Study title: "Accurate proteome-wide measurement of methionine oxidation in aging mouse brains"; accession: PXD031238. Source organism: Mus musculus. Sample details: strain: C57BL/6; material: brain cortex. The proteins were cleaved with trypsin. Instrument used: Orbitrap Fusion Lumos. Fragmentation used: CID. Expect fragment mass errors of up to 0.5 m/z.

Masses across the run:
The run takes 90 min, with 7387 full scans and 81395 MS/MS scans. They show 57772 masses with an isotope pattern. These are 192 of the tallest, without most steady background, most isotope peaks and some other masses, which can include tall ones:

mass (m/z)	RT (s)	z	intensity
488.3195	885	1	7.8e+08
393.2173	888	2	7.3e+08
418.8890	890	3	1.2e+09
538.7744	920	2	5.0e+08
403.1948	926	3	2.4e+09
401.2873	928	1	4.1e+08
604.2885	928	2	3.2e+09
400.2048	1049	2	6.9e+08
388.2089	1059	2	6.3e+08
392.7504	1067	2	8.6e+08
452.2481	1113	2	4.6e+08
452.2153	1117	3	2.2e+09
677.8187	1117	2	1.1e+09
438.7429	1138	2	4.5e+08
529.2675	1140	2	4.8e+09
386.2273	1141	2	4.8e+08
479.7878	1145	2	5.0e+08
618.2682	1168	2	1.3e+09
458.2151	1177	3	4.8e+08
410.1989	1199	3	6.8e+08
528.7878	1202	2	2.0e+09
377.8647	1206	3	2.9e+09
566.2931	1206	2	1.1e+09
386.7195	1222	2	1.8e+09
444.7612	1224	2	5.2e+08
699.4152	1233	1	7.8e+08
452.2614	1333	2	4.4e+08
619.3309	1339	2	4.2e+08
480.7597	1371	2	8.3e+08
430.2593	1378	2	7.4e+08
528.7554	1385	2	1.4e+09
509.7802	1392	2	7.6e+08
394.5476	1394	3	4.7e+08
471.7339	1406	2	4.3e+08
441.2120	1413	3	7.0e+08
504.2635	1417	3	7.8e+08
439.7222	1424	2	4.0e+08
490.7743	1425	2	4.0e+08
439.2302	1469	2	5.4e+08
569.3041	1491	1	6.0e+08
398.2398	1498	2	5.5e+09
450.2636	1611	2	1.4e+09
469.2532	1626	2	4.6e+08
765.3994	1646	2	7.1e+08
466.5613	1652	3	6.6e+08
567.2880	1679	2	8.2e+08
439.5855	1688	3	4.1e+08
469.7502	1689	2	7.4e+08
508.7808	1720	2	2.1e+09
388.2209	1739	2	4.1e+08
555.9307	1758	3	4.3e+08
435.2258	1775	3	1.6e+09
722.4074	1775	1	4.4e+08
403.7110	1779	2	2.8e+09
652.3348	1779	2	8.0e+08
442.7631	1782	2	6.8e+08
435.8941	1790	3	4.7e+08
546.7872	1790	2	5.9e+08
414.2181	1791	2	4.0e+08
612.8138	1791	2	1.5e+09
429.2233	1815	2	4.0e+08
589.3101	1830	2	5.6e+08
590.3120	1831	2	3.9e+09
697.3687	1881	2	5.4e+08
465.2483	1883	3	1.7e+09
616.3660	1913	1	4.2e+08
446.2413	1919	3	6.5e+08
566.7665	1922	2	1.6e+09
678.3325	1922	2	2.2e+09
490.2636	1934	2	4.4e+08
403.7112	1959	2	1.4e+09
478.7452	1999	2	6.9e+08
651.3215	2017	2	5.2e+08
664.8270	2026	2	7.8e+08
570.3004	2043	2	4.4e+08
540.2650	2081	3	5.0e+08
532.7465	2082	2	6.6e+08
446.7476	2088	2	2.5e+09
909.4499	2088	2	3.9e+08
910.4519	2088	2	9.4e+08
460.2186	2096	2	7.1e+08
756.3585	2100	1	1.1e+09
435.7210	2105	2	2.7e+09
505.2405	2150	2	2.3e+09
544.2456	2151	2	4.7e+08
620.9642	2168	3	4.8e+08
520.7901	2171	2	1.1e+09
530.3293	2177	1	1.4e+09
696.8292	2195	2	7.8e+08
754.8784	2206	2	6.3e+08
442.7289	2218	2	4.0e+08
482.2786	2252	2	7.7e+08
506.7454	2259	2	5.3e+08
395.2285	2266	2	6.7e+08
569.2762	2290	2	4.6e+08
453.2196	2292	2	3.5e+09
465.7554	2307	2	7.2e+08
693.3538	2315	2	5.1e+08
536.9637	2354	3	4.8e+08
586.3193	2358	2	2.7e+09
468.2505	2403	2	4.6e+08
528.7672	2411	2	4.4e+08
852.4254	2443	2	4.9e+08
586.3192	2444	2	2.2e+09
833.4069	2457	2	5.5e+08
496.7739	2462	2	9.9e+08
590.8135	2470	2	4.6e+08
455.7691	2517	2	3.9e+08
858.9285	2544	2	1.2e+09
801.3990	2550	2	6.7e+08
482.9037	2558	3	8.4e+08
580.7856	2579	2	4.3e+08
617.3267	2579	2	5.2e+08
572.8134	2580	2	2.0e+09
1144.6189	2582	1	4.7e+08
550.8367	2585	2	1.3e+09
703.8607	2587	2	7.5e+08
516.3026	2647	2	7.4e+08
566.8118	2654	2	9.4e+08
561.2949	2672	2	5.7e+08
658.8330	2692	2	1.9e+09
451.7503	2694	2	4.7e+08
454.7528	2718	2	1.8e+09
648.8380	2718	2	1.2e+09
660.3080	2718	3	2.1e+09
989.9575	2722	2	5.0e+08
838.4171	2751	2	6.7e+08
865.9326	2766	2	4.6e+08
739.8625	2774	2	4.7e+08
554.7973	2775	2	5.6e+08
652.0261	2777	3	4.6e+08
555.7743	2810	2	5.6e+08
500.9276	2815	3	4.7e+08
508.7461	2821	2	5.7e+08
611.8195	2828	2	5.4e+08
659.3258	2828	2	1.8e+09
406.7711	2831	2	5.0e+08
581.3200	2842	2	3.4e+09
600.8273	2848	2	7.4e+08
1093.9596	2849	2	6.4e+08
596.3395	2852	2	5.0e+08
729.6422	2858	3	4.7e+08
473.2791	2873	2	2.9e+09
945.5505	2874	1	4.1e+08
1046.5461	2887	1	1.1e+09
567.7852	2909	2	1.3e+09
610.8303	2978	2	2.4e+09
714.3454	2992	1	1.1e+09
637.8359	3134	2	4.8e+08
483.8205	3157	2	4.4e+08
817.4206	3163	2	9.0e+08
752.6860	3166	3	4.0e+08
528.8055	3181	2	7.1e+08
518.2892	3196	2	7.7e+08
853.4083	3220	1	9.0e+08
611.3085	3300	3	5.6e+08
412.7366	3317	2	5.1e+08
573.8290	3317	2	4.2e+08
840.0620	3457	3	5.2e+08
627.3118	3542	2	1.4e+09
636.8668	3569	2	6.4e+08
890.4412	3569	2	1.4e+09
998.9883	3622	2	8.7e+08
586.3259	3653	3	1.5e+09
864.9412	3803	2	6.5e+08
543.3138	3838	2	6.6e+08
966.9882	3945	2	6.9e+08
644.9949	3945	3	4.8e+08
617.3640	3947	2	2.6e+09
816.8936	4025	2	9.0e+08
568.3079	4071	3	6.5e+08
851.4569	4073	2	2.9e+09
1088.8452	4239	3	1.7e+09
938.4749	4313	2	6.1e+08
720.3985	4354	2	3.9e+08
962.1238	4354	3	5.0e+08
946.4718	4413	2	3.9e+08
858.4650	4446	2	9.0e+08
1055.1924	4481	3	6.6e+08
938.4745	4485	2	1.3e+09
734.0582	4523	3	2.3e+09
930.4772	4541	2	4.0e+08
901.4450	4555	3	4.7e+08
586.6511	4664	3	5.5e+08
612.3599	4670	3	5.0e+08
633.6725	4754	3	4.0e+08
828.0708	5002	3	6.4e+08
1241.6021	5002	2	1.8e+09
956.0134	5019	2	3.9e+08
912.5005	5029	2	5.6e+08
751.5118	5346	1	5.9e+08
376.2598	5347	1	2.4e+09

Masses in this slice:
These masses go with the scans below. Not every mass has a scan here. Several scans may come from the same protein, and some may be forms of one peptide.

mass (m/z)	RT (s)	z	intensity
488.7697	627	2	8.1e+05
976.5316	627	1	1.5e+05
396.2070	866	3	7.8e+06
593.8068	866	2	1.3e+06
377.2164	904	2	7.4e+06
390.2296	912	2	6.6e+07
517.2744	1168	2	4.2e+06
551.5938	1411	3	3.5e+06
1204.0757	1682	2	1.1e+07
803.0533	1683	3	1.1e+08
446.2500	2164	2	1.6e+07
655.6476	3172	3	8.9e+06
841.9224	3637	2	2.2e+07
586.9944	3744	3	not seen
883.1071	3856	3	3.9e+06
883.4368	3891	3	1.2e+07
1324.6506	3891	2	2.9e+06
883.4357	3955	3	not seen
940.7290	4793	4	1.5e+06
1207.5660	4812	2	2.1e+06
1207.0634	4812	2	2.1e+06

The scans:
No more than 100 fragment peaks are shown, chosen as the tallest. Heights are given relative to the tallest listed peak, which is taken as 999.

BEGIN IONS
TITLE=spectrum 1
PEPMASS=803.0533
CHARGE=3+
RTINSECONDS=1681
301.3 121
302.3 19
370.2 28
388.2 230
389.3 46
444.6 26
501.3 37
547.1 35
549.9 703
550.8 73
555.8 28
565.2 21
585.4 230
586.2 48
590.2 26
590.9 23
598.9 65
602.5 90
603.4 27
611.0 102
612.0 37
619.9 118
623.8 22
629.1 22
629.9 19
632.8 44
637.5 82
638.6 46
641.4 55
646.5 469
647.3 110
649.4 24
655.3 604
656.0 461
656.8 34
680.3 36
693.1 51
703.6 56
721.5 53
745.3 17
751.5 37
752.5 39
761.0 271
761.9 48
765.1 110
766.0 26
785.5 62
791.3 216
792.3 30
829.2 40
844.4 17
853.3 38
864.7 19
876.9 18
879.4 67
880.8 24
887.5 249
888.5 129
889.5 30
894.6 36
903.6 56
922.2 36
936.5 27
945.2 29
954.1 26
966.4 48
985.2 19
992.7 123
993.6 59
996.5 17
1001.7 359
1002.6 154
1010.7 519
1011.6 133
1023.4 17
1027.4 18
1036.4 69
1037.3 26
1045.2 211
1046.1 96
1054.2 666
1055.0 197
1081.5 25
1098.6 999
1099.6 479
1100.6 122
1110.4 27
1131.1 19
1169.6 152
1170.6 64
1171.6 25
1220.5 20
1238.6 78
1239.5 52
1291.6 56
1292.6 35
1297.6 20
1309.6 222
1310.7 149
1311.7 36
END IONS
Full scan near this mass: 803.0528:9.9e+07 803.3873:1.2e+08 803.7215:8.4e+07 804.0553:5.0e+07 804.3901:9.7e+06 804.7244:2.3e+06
Proposed sequence: EHANIDAQSGSQAPNPSTTISPGK [99%]
From: NAD-dependent protein deacetylase sirtuin-2 (Sirt2, Q8VDQ8)
Peak labels: {"301.3": "y3+", "370.2": "y4-H2O+", "388.2": "y4+", "389.3": "y4+ isotope", "501.3": "y5+", "549.9": "y11++", "555.8": "b11++", "565.2": "b5+", "585.4": "y12++", "602.5": "y6+", "603.4": "y6+ isotope", "611.0": "b12-H2O++", "619.9": "b12++", "646.5": "b13-H2O++", "649.4": "y13++", "655.3": "b13++", "680.3": "b6+", "721.5": "y15++", "751.5": "b7+", "761.0": "b15++", "765.1": "y16++", "879.4": "b8+", "887.5": "y9+", "888.5": "y9+ isotope", "903.6": "b18++", "954.1": "b19++", "966.4": "b9+", "1001.7": "y10+ or b20-H2O++", "1010.7": "b20++", "1045.2": "b21-H2O++", "1054.2": "b21++", "1098.6": "y11+", "1099.6": "y11+ isotope", "1110.4": "b11+", "1169.6": "y12+", "1170.6": "y12+ isotope", "1220.5": "b12-H2O+", "1238.6": "b12+", "1239.5": "b12+ isotope", "1291.6": "b13-H2O+", "1297.6": "y13+", "1309.6": "b13+", "1310.7": "b13+ isotope"}

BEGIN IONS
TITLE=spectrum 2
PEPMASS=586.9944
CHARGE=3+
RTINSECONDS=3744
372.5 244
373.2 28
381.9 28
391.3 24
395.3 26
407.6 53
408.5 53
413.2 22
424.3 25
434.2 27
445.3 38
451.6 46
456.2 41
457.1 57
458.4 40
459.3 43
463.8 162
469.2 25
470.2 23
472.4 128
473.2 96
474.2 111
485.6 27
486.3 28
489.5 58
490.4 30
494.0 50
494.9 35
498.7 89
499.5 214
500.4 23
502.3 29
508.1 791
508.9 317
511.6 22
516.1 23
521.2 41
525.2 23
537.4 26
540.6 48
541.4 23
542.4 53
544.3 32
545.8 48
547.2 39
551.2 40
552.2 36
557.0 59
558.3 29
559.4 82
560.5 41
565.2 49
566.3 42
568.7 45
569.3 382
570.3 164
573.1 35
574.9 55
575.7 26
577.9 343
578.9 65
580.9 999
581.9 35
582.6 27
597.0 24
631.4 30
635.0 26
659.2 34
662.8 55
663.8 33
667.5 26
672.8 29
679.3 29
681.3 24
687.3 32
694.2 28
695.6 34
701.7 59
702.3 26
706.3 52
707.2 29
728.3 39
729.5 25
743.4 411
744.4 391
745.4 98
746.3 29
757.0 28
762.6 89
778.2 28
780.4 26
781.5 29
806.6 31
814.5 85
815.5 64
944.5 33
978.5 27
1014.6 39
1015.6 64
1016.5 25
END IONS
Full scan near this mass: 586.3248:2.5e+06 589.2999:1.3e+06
Proposed sequence: FADAIILAQAGDAELLK [80%]
From: Protein transport protein Sec31B (Sec31b, Q3TZ89), if the peptide is right
Peak labels: {"472.4": "b9++", "498.7": "b10-H2O++", "502.3": "y4+", "508.1": "b10++", "580.9": "p-H2O+++", "631.4": "b6+", "944.5": "y9+", "1014.6": "b10+", "1015.6": "y10+", "1016.5": "y10+ isotope"}

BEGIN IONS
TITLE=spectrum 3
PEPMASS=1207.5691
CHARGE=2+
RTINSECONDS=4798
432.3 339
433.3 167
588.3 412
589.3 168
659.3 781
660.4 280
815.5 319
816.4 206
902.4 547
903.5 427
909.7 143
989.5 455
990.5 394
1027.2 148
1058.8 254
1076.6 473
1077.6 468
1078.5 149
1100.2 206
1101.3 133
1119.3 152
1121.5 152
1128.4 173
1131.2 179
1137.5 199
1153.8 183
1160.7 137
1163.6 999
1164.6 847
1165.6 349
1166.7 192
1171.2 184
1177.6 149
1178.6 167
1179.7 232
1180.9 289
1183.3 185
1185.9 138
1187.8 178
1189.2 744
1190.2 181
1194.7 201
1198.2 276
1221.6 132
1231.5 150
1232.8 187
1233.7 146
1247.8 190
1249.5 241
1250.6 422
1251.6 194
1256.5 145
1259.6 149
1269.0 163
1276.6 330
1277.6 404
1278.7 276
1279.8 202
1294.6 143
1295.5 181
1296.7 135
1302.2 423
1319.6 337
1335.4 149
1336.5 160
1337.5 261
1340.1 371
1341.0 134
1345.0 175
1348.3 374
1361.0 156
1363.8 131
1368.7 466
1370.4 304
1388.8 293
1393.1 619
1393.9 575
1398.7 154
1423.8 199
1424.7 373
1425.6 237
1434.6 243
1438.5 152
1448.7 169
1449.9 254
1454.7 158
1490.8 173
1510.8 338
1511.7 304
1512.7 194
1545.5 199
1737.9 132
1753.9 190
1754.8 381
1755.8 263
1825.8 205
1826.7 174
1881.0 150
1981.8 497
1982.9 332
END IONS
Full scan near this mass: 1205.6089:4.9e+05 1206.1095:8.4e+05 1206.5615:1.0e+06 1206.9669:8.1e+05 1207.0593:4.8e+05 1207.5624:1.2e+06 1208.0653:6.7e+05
Proposed sequence: DCLAPSTLCSFLSSSSGVAGVGAER [90%]
From: Calcium/calmodulin-dependent protein kinase type 1D (Camk1d, Q8BW96)
Peak labels: {"432.3": "y4+", "588.3": "y6+", "589.3": "y6+ isotope", "659.3": "y7+", "660.4": "y7+ isotope", "815.5": "y9+", "816.4": "y9+ isotope", "902.4": "y10+", "989.5": "y11+", "1076.6": "y12+", "1163.6": "y13+", "1164.6": "y13+ isotope", "1259.6": "y14-NH3+", "1276.6": "y14+", "1423.8": "y15+", "1510.8": "y16+", "1511.7": "y16+ isotope"}

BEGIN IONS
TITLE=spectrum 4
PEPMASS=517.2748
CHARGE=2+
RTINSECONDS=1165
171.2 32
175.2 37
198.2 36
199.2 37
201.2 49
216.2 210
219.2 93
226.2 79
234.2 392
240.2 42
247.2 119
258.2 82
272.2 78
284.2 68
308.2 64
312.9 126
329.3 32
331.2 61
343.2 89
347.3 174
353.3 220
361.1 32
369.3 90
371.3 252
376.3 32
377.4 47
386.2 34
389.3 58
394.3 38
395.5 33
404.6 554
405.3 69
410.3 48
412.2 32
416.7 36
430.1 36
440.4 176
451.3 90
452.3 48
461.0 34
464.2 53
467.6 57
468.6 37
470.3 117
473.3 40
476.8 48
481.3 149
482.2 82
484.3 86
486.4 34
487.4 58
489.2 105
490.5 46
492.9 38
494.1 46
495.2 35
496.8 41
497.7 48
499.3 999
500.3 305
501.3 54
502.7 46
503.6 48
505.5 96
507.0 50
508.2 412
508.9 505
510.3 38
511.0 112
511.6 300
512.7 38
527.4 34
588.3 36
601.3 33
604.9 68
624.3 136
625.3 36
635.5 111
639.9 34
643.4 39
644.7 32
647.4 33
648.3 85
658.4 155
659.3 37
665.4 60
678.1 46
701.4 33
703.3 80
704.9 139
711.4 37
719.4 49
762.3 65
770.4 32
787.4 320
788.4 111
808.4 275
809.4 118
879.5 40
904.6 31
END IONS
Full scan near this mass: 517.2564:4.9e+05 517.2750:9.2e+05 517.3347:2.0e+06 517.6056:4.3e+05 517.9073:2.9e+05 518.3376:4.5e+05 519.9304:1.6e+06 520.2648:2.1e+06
Proposed sequence: GPAPSPSAPPR [99%]
From: Dapper homolog 3 (Dact3, Q0PHV7)
Peak labels: {"175.2": "y1+", "198.2": "a3+", "226.2": "b3+", "272.2": "y2+", "312.9": "y6++", "369.3": "y3+", "404.6": "y8++", "410.3": "b5+", "440.4": "y4+ or y9++", "489.2": "b6-H2O+ or y10++", "508.2": "p-H2O++", "527.4": "y5+", "624.3": "y6+", "625.3": "y6+ isotope", "647.4": "b8-H2O+", "665.4": "b8+", "711.4": "y7+", "762.3": "b9+", "808.4": "y8+", "809.4": "y8+ isotope", "879.5": "y9+"}

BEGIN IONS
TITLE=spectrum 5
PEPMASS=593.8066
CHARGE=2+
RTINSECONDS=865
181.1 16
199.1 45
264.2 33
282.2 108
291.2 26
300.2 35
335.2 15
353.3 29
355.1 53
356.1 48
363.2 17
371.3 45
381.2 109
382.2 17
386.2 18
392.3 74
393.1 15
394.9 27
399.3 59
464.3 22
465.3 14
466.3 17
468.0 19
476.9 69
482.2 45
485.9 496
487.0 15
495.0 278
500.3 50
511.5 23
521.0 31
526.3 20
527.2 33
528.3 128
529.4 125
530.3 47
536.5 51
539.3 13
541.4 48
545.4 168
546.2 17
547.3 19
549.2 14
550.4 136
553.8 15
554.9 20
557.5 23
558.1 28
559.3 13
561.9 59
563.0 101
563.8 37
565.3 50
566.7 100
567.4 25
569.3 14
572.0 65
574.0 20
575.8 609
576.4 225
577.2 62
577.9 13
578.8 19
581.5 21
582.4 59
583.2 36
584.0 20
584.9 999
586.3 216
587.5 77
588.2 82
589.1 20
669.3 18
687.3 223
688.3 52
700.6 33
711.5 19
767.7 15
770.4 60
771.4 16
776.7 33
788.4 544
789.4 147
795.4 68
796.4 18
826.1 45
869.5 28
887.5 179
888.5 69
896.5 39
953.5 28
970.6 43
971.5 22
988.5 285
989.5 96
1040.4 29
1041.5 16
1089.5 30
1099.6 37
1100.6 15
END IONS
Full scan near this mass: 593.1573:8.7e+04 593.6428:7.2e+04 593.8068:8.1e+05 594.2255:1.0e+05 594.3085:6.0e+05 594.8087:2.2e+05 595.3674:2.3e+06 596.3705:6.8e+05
Proposed sequence: PTTVTTGHTGSK [99%]
From: Calcium/calmodulin-dependent protein kinase type 1D (Camk1d, Q8BW96)
Peak labels: {"199.1": "b2+", "282.2": "b3-H2O+", "291.2": "y3+", "300.2": "b3+", "371.3": "a4+", "381.2": "b4-H2O+", "382.2": "b4-H2O+ isotope", "392.3": "y4+", "393.1": "y4+ isotope", "399.3": "b4+", "482.2": "b5-H2O+", "485.9": "y10-H2O++", "495.0": "y10++", "500.3": "b5+", "545.4": "y11++", "584.9": "p-H2O++", "586.3": "y6+", "587.5": "y6+ isotope", "687.3": "y7+", "688.3": "y7+ isotope", "770.4": "y8-H2O+", "788.4": "y8+", "789.4": "y8+ isotope", "795.4": "b8+", "796.4": "b8+ isotope", "869.5": "y9-H2O+", "887.5": "y9+", "888.5": "y9+ isotope", "896.5": "b9+", "953.5": "b10+", "970.6": "y10-H2O+", "988.5": "y10+", "989.5": "y10+ isotope", "1040.4": "b11+", "1041.5": "b11+ isotope", "1089.5": "y11+"}

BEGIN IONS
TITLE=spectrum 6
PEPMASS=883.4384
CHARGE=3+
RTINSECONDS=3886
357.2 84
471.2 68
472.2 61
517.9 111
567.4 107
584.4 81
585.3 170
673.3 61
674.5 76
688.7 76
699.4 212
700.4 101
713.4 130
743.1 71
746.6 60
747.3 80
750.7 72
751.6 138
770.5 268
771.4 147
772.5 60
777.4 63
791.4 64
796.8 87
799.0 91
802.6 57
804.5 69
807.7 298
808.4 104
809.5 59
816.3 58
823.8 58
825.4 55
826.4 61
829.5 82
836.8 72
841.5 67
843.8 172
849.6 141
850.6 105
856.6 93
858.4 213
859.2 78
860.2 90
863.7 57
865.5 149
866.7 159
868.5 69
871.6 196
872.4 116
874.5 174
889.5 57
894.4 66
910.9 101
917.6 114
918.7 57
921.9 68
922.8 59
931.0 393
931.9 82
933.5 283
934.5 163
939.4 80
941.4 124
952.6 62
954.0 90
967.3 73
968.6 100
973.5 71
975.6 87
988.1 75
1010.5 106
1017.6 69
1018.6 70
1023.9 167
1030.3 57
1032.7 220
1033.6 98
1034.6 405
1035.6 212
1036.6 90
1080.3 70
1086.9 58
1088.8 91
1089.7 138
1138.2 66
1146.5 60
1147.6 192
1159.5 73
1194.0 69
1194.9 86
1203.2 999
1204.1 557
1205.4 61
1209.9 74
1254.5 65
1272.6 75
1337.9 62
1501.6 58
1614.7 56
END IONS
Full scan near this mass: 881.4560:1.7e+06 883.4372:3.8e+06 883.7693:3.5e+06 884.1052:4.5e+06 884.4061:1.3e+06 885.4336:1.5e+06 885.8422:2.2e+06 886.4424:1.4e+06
Proposed sequence: EITQIQDTN(+0.98)DINDITYADLNLPK [90%]
From: a variant or close relative of Tyrosine-protein phosphatase non-receptor type substrate 1 (Sirpa, P97797)
Peak labels: {"357.2": "y3+", "471.2": "y4+", "517.9": "y9++", "567.4": "y5-NH3+ or b5-H2O+", "584.4": "y5+", "585.3": "b5+", "699.4": "y6+", "700.4": "y6+ isotope", "713.4": "b6+", "751.6": "b13++", "770.5": "y7+", "771.4": "y7+ isotope", "799.0": "b14-H2O++", "807.7": "b14++", "849.6": "b15-H2O++", "858.4": "b15++", "910.9": "y16++", "931.0": "b16-H2O++", "933.5": "y8+", "934.5": "y8+ isotope", "968.6": "y17++", "975.6": "b17++", "1017.6": "y9-NH3+", "1032.7": "y18++", "1034.6": "y9+", "1035.6": "y9+ isotope", "1089.7": "b19++", "1147.6": "y10+", "1159.5": "b10+", "1203.2": "b21++", "1272.6": "b11+", "1501.6": "b13+", "1614.7": "b14+"}

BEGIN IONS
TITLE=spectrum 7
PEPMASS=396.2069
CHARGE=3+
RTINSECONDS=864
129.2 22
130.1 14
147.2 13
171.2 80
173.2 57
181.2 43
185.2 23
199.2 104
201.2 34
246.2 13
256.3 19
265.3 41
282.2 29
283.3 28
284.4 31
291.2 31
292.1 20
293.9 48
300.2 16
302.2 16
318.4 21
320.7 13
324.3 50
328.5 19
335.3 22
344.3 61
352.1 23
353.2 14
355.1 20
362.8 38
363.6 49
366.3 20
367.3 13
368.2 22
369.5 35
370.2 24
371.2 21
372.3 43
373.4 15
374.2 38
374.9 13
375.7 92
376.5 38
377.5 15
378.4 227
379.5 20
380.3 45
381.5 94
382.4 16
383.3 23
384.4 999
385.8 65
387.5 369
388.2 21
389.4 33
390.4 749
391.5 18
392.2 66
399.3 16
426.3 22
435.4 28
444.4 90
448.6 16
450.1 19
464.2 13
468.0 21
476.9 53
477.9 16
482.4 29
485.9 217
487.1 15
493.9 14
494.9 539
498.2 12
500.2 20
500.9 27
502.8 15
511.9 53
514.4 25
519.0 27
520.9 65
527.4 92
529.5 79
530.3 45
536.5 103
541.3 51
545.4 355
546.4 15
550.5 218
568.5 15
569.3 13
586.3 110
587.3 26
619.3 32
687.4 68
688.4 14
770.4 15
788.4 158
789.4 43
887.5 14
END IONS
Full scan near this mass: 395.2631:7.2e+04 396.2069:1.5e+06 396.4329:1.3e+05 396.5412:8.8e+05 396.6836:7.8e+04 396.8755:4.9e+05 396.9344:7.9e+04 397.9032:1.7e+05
Same neutral mass as scan 5, at another charge and at about the same time. Shared peaks include scan 5's b2+, y3+, y4+, y6+, y7+, y8+, y10++ and y11++.
Proposed sequence: PTTVTTGHTGSK [99%]
From: Calcium/calmodulin-dependent protein kinase type 1D (Camk1d, Q8BW96)
Peak labels: {"171.2": "a2+", "181.2": "b2-H2O+", "199.2": "b2+", "282.2": "b3-H2O+", "291.2": "y3+", "344.3": "y7++", "374.2": "y4-H2O+", "390.4": "p-H2O+++", "392.2": "y4+", "444.4": "y9++", "485.9": "y10-H2O++", "494.9": "y10++", "520.9": "b11++", "536.5": "y11-H2O++", "545.4": "y11++", "586.3": "y6+", "587.3": "y6+ isotope", "687.4": "y7+", "688.4": "y7+ isotope", "788.4": "y8+", "789.4": "y8+ isotope"}

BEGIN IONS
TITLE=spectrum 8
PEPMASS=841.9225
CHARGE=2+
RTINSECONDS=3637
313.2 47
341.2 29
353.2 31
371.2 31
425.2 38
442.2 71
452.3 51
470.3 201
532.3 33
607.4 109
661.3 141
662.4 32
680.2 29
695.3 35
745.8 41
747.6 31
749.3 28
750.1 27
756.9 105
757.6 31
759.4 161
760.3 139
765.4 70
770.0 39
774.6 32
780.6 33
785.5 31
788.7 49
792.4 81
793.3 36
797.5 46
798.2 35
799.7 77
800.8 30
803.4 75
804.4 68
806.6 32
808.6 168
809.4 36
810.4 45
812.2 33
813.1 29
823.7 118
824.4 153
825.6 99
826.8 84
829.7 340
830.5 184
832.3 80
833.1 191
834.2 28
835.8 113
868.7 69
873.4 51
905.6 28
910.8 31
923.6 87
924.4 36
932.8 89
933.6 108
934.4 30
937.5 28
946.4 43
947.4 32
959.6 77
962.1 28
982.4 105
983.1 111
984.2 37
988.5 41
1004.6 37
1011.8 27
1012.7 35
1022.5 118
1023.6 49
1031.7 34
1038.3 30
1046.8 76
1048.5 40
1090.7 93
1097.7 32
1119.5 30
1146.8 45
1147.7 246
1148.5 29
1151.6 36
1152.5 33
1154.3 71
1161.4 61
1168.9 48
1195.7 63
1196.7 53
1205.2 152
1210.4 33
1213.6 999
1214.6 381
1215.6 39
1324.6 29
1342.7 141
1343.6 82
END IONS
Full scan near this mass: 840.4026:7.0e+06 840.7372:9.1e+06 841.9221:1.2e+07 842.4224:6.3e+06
Proposed sequence: VAGLEPQDLVEAHGTF [99%]
From: NAD-dependent protein deacetylase sirtuin-2 (Sirt2, Q8VDQ8)
Peak labels: {"313.2": "a4+", "341.2": "b4+", "442.2": "a5+", "452.3": "b5-H2O+", "470.3": "b5+", "532.3": "y5+", "607.4": "y11++", "661.3": "y6+", "662.4": "y6+ isotope", "695.3": "b7+", "756.9": "y14++", "759.4": "b15++", "792.4": "b8-H2O+ or y15++", "810.4": "b8+", "833.1": "p-H2O++", "873.4": "y8+", "923.6": "b9+", "924.4": "b9+ isotope", "988.5": "y9+", "1004.6": "b10-H2O+", "1022.5": "b10+", "1023.6": "b10+ isotope", "1151.6": "b11+", "1152.5": "b11+ isotope", "1195.7": "y11-H2O+", "1213.6": "y11+", "1214.6": "y11+ isotope", "1324.6": "y12-H2O+", "1342.7": "y12+", "1343.6": "y12+ isotope"}

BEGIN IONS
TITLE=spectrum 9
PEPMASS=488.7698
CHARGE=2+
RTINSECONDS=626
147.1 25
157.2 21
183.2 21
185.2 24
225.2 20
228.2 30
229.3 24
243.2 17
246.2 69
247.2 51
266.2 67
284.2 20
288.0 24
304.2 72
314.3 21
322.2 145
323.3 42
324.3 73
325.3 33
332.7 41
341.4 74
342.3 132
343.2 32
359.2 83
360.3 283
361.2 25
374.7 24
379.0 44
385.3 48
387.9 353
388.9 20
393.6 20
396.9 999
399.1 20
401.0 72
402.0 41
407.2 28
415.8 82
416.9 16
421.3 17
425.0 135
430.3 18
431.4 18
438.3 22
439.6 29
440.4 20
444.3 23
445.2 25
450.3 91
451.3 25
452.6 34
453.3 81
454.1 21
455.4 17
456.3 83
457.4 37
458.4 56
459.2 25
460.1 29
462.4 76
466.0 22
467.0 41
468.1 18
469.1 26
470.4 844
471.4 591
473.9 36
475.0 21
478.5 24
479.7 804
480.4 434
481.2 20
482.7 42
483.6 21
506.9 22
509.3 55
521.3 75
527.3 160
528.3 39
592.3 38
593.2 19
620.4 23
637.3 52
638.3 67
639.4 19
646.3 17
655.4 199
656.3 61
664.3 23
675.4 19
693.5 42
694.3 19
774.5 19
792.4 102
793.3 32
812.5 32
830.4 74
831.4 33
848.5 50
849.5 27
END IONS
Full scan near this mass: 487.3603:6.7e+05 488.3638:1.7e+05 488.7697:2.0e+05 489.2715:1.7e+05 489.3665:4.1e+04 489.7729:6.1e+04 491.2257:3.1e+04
Proposed sequence: AIHQAATHK [99%]
From: Ras and Rab interactor 1 (Rin1, Q921Q7)
Peak labels: {"147.1": "y1+", "157.2": "a2+", "185.2": "b2+", "266.2": "y2-H2O+", "284.2": "y2+", "304.2": "b3-H2O+", "322.2": "b3+", "385.3": "y3+", "387.9": "y7-H2O++", "396.9": "y7++", "415.8": "b8++", "438.3": "y4-H2O+", "450.3": "b4+", "451.3": "b4+ isotope", "453.3": "y8++", "456.3": "y4+", "479.7": "p-H2O++", "509.3": "y5-H2O+", "521.3": "b5+", "527.3": "y5+", "528.3": "y5+ isotope", "592.3": "b6+", "593.2": "b6+ isotope", "638.3": "y6-NH3+", "639.4": "y6-NH3+ isotope", "655.4": "y6+", "656.3": "y6+ isotope", "675.4": "b7-H2O+", "792.4": "y7+", "793.3": "y7+ isotope", "812.5": "b8-H2O+", "830.4": "b8+", "831.4": "b8+ isotope"}

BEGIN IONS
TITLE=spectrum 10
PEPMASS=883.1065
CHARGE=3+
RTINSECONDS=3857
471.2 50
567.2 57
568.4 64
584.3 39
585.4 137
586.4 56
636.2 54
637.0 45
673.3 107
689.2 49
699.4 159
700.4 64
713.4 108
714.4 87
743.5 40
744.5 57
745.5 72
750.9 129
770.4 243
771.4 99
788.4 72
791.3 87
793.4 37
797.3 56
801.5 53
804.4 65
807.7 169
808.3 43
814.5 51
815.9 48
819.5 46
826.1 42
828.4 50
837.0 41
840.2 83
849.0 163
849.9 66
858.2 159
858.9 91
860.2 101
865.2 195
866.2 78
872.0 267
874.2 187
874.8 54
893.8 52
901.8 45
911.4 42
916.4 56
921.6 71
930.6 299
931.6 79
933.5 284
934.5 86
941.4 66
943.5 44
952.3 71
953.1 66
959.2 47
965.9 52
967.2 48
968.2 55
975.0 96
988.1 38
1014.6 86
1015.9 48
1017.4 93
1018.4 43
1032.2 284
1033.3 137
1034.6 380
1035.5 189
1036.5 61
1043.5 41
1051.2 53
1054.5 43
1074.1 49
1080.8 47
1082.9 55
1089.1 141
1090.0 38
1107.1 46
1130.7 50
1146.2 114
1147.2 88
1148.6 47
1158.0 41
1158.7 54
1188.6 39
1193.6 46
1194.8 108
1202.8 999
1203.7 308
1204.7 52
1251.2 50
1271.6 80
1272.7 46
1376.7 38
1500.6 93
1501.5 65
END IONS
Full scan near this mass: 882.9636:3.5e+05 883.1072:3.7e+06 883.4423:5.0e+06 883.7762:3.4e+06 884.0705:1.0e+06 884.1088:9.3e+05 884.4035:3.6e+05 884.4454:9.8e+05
Compared with scan 6, the neutral mass is about 1.00 Da lighter. The peaks in common include scan 6's b21++, y4+, y5+, y6+, y7+, y8+, y9+ and y18++.
Proposed sequence: EITQIQDTNDINDITYADLNLPK [99%]
From: a variant or close relative of Tyrosine-protein phosphatase non-receptor type substrate 1 (Sirpa, P97797)
Peak labels: {"471.2": "y4+", "584.3": "y5+", "585.4": "b5+", "586.4": "b5+ isotope", "699.4": "y6+", "700.4": "y6+ isotope", "713.4": "b6+", "745.5": "y13++", "750.9": "b13++", "770.4": "y7+", "771.4": "y7+ isotope", "807.7": "b14++", "828.4": "b7+", "849.0": "b15-H2O++", "858.2": "b15++", "860.2": "y15++", "930.6": "b16-H2O++", "933.5": "y8+", "934.5": "y8+ isotope", "975.0": "b17++", "1032.2": "y18++", "1034.6": "y9+", "1035.5": "y9+ isotope", "1043.5": "b9+", "1146.2": "b20++", "1202.8": "b21++", "1271.6": "b11+", "1272.7": "b11+ isotope", "1376.7": "y12+", "1500.6": "b13+", "1501.5": "b13+ isotope"}

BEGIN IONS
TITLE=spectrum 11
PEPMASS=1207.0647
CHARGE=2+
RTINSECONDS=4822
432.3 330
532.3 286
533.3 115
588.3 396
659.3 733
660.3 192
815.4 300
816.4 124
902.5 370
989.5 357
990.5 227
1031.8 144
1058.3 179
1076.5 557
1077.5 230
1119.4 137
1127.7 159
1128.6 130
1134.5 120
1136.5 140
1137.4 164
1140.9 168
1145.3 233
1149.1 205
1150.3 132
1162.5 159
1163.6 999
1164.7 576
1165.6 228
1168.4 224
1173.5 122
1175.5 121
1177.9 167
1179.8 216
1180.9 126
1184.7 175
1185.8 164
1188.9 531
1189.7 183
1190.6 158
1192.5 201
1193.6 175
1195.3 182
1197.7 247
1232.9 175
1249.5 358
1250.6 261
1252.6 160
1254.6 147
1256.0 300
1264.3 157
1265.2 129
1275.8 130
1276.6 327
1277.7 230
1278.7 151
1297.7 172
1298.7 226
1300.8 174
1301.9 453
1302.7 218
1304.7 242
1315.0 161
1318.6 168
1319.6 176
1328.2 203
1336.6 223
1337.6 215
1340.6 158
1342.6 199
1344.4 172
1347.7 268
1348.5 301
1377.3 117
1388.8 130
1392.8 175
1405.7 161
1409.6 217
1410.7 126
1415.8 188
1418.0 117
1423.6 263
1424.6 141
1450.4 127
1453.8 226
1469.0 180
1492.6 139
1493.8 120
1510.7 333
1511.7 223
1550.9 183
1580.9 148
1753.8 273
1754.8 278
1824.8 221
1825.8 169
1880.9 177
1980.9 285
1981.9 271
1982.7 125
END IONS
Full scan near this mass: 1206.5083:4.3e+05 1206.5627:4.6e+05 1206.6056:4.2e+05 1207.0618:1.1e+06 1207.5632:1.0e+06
Against scan 3, the neutral mass is about 1.01 Da lighter. Recurring here: scan 3's y9+, y10+, y11+, y12+, y13+, y14+, y15+ and y16+.
Proposed sequence: C(+57.02)LAPSTLC(+57.02)SFLSSSSGVAGVGAER [90%]
From: Calcium/calmodulin-dependent protein kinase type 1D (Camk1d, Q8BW96)
Peak labels: {"432.3": "y4+", "588.3": "y6+", "659.3": "y7+", "660.3": "y7+ isotope", "815.4": "y9+", "816.4": "y9+ isotope", "902.5": "y10+", "989.5": "y11+", "990.5": "b9+", "1076.5": "y12+", "1077.5": "y12+ isotope", "1119.4": "b10-H2O+", "1137.4": "b10+", "1163.6": "y13+", "1164.7": "y13+ isotope", "1250.6": "b11+", "1276.6": "y14+", "1277.7": "y14+ isotope", "1319.6": "b12-H2O+", "1405.7": "y15-H2O+", "1423.6": "y15+", "1510.7": "y16+"}

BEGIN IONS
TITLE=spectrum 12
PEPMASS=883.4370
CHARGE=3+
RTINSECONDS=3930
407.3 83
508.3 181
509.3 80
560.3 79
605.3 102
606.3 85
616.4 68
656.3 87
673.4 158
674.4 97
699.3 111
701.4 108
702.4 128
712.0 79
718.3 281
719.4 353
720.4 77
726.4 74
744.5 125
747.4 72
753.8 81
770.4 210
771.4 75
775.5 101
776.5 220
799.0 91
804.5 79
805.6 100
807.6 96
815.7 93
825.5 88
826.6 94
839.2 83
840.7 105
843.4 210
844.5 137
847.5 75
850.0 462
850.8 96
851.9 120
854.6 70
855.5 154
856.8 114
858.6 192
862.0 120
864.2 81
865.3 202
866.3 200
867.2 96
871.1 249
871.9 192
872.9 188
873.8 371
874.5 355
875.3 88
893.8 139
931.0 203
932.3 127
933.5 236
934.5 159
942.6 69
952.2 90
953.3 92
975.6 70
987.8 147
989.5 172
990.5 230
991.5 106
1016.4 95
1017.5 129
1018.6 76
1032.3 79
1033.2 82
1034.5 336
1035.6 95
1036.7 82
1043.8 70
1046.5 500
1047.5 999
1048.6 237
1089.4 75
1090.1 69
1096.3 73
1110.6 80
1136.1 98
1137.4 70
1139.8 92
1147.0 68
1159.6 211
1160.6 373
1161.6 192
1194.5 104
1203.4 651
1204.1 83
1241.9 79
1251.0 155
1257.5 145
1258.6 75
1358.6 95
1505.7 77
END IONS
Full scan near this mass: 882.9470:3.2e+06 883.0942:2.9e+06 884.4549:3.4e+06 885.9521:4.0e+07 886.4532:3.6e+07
Proposed sequence: EITQIQDTN(+0.98)DINDITYADLNLPK [40%]; else EITQ(+0.98)IQDTNDINDITYADLNLPK [20%]; else EITQIQDTNDIN(+0.98)DITYADLNLPK [15%]; else EITQIQ(+0.98)DTNDINDITYADLNLPK [10%]
From: a variant or close relative of Tyrosine-protein phosphatase non-receptor type substrate 1 (Sirpa, P97797)
Peak labels for the first candidate: {"699.3": "y6+", "770.4": "y7+", "771.4": "y7+ isotope", "799.0": "b14-H2O++", "858.6": "b15++", "933.5": "y8+", "934.5": "y8+ isotope", "975.6": "b17++", "1034.5": "y9+", "1035.6": "y9+ isotope", "1159.6": "b10+", "1203.4": "b21++", "1204.1": "y21++"}

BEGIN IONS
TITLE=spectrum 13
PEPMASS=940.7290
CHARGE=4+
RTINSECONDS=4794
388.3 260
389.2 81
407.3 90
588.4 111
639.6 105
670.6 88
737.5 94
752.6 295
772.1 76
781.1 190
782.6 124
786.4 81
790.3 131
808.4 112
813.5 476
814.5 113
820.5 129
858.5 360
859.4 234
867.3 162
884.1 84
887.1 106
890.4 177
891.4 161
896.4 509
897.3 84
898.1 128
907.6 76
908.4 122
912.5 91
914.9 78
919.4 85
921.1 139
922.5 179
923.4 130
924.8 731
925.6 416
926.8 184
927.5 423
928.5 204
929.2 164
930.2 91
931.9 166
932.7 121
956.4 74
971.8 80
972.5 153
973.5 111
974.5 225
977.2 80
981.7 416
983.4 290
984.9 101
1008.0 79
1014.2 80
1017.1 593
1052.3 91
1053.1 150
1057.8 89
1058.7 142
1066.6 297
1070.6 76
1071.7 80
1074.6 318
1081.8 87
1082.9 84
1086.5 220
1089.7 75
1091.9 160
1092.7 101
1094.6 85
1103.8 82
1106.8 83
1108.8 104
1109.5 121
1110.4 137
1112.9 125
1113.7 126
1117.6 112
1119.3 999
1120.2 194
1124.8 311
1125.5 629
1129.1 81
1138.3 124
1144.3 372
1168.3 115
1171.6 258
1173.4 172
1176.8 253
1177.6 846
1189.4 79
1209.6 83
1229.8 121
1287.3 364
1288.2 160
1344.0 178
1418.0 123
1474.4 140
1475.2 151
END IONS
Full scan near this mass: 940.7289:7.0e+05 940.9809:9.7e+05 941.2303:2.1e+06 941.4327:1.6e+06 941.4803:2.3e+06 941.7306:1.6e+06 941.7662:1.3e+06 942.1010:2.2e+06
Proposed sequence: RLN(+0.98)SKPQDLTDAYGPPSNFLEIDIFNPQTVGVGR [70%]; else RLNSKPQ(+0.98)DLTDAYGPPSNFLEIDIFNPQTVGVGR [15%]; else RLNSKPQDLTDAYGPPSN(+0.98)FLEIDIFNPQTVGVGR [5%]
From: Sorting nexin-12 (Snx12, O70493)
Peak labels for the first candidate: {"388.3": "y4+", "389.2": "y4+ isotope", "588.4": "y6+", "752.6": "b13++", "772.1": "b14-H2O++", "781.1": "b14++", "808.4": "b7-NH3+", "813.5": "y8+", "814.5": "y8+ isotope", "858.5": "b23+++", "896.4": "b24+++", "912.5": "b17-H2O++ or a8+", "922.5": "b8-H2O+", "923.4": "b8-H2O+ isotope", "927.5": "y9+", "928.5": "y9+ isotope", "1052.3": "y19++ or b19++", "1074.6": "y10+", "1108.8": "b20++", "1129.1": "y21++", "1144.3": "b31+++", "1173.4": "b21++", "1229.8": "b22++", "1287.3": "b23++", "1344.0": "b24++", "1474.4": "b26++"}

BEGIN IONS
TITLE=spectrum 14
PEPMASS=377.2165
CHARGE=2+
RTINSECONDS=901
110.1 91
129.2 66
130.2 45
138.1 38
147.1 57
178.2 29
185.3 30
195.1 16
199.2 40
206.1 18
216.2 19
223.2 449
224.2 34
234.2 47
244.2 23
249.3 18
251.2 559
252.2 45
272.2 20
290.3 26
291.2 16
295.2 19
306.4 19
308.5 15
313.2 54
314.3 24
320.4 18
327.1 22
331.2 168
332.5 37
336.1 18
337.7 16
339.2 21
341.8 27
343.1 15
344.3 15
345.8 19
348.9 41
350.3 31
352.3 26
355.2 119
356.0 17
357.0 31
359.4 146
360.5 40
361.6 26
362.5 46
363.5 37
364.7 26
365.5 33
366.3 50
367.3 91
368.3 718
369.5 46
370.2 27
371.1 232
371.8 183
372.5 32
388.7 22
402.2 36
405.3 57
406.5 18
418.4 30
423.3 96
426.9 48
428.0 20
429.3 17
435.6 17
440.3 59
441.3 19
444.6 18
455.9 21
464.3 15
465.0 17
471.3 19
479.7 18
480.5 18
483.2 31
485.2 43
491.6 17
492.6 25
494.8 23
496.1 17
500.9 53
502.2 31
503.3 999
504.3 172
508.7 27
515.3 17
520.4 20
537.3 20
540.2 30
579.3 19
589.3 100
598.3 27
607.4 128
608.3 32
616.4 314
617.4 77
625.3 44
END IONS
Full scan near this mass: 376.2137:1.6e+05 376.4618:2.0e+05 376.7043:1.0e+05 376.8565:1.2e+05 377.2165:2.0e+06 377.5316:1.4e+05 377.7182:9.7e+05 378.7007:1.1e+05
Proposed sequence: HITAPSK [99%]
From: Versican core protein (Vcan, Q62059)
Peak labels: {"129.2": "y1-H2O+", "147.1": "y1+", "223.2": "a2+", "234.2": "y2+", "251.2": "b2+", "313.2": "y3-H2O+", "331.2": "y3+", "352.3": "b3+", "368.3": "p-H2O++", "402.2": "y4+", "405.3": "b4-H2O+", "423.3": "b4+", "503.3": "y5+", "504.3": "y5+ isotope", "520.4": "b5+", "589.3": "b6-H2O+", "598.3": "y6-H2O+", "607.4": "b6+", "608.3": "b6+ isotope", "616.4": "y6+", "617.4": "y6+ isotope"}

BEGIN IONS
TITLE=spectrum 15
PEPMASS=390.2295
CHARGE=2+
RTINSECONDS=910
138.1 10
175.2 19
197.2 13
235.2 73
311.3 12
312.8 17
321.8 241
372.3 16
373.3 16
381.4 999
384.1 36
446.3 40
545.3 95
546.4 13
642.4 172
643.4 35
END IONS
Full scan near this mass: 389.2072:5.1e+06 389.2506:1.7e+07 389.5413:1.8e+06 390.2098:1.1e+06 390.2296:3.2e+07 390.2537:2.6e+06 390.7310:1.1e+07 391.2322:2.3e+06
Proposed sequence: HPVLGTR [45%]; else HPVTVAR [35%]
Peak labels for the first candidate: {"175.2": "y1+", "235.2": "b2+", "321.8": "y6++", "381.4": "p-H2O++", "446.3": "y4+", "545.3": "y5+", "546.4": "y5+ isotope", "642.4": "y6+", "643.4": "y6+ isotope"}

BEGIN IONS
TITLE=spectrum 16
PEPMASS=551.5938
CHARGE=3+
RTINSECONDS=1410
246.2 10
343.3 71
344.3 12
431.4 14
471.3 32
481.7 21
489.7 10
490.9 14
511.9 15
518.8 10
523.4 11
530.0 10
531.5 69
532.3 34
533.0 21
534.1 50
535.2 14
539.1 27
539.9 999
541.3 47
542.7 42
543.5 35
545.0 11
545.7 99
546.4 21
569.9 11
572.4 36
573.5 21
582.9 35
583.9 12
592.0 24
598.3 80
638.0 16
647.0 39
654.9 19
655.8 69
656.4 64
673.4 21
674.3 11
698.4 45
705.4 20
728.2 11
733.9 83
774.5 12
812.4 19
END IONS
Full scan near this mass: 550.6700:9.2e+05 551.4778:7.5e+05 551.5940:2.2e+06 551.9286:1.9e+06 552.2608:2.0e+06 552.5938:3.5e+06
Proposed sequence: none found

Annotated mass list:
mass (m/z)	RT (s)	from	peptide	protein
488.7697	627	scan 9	AIHQAATHK	Rin1
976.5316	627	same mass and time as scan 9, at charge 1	AIHQAATHK	Rin1
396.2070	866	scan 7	PTTVTTGHTGSK	Camk1d
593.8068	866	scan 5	PTTVTTGHTGSK	Camk1d
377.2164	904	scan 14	HITAPSK	Vcan
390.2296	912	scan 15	HPVLGTR (only a guess)	-
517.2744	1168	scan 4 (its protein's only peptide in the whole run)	GPAPSPSAPPR	Dact3 (rests on one peptide)
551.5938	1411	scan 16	unlabelled	-
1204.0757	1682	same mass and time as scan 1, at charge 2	EHANIDAQSGSQAPNPSTTISPGK	Sirt2
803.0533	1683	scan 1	EHANIDAQSGSQAPNPSTTISPGK	Sirt2
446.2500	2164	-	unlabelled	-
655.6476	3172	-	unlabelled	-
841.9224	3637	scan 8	VAGLEPQDLVEAHGTF	Sirt2
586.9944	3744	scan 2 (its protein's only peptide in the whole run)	FADAIILAQAGDAELLK (uncertain)	Sec31b, if the peptide is right (rests on one peptide)
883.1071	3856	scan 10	EITQIQDTNDINDITYADLNLPK	a variant or close relative of Sirpa
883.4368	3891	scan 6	EITQIQDTN(+0.98)DINDITYADLNLPK	a variant or close relative of Sirpa
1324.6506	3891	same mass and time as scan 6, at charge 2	EITQIQDTN(+0.98)DINDITYADLNLPK	a variant or close relative of Sirpa
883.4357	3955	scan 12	EITQIQDTN(+0.98)DINDITYADLNLPK (site uncertain)	a variant or close relative of Sirpa
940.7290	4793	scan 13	RLN(+0.98)SKPQDLTDAYGPPSNFLEIDIFNPQTVGVGR (site uncertain)	Snx12
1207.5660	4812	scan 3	DCLAPSTLCSFLSSSSGVAGVGAER	Camk1d
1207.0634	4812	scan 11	C(+57.02)LAPSTLC(+57.02)SFLSSSSGVAGVGAER	Camk1d

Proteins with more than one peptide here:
- Scans 1 and 8: 2 peptides of NAD-dependent protein deacetylase sirtuin-2 (Sirt2, Q8VDQ8). These scans cover residues 175-190 and 348-371 of its 389 residues.
- Scans 3, 5, 7 and 11: 3 peptides of Calcium/calmodulin-dependent protein kinase type 1D (Camk1d, Q8BW96). These scans cover residues 346-370 and 374-385 of its 385 residues.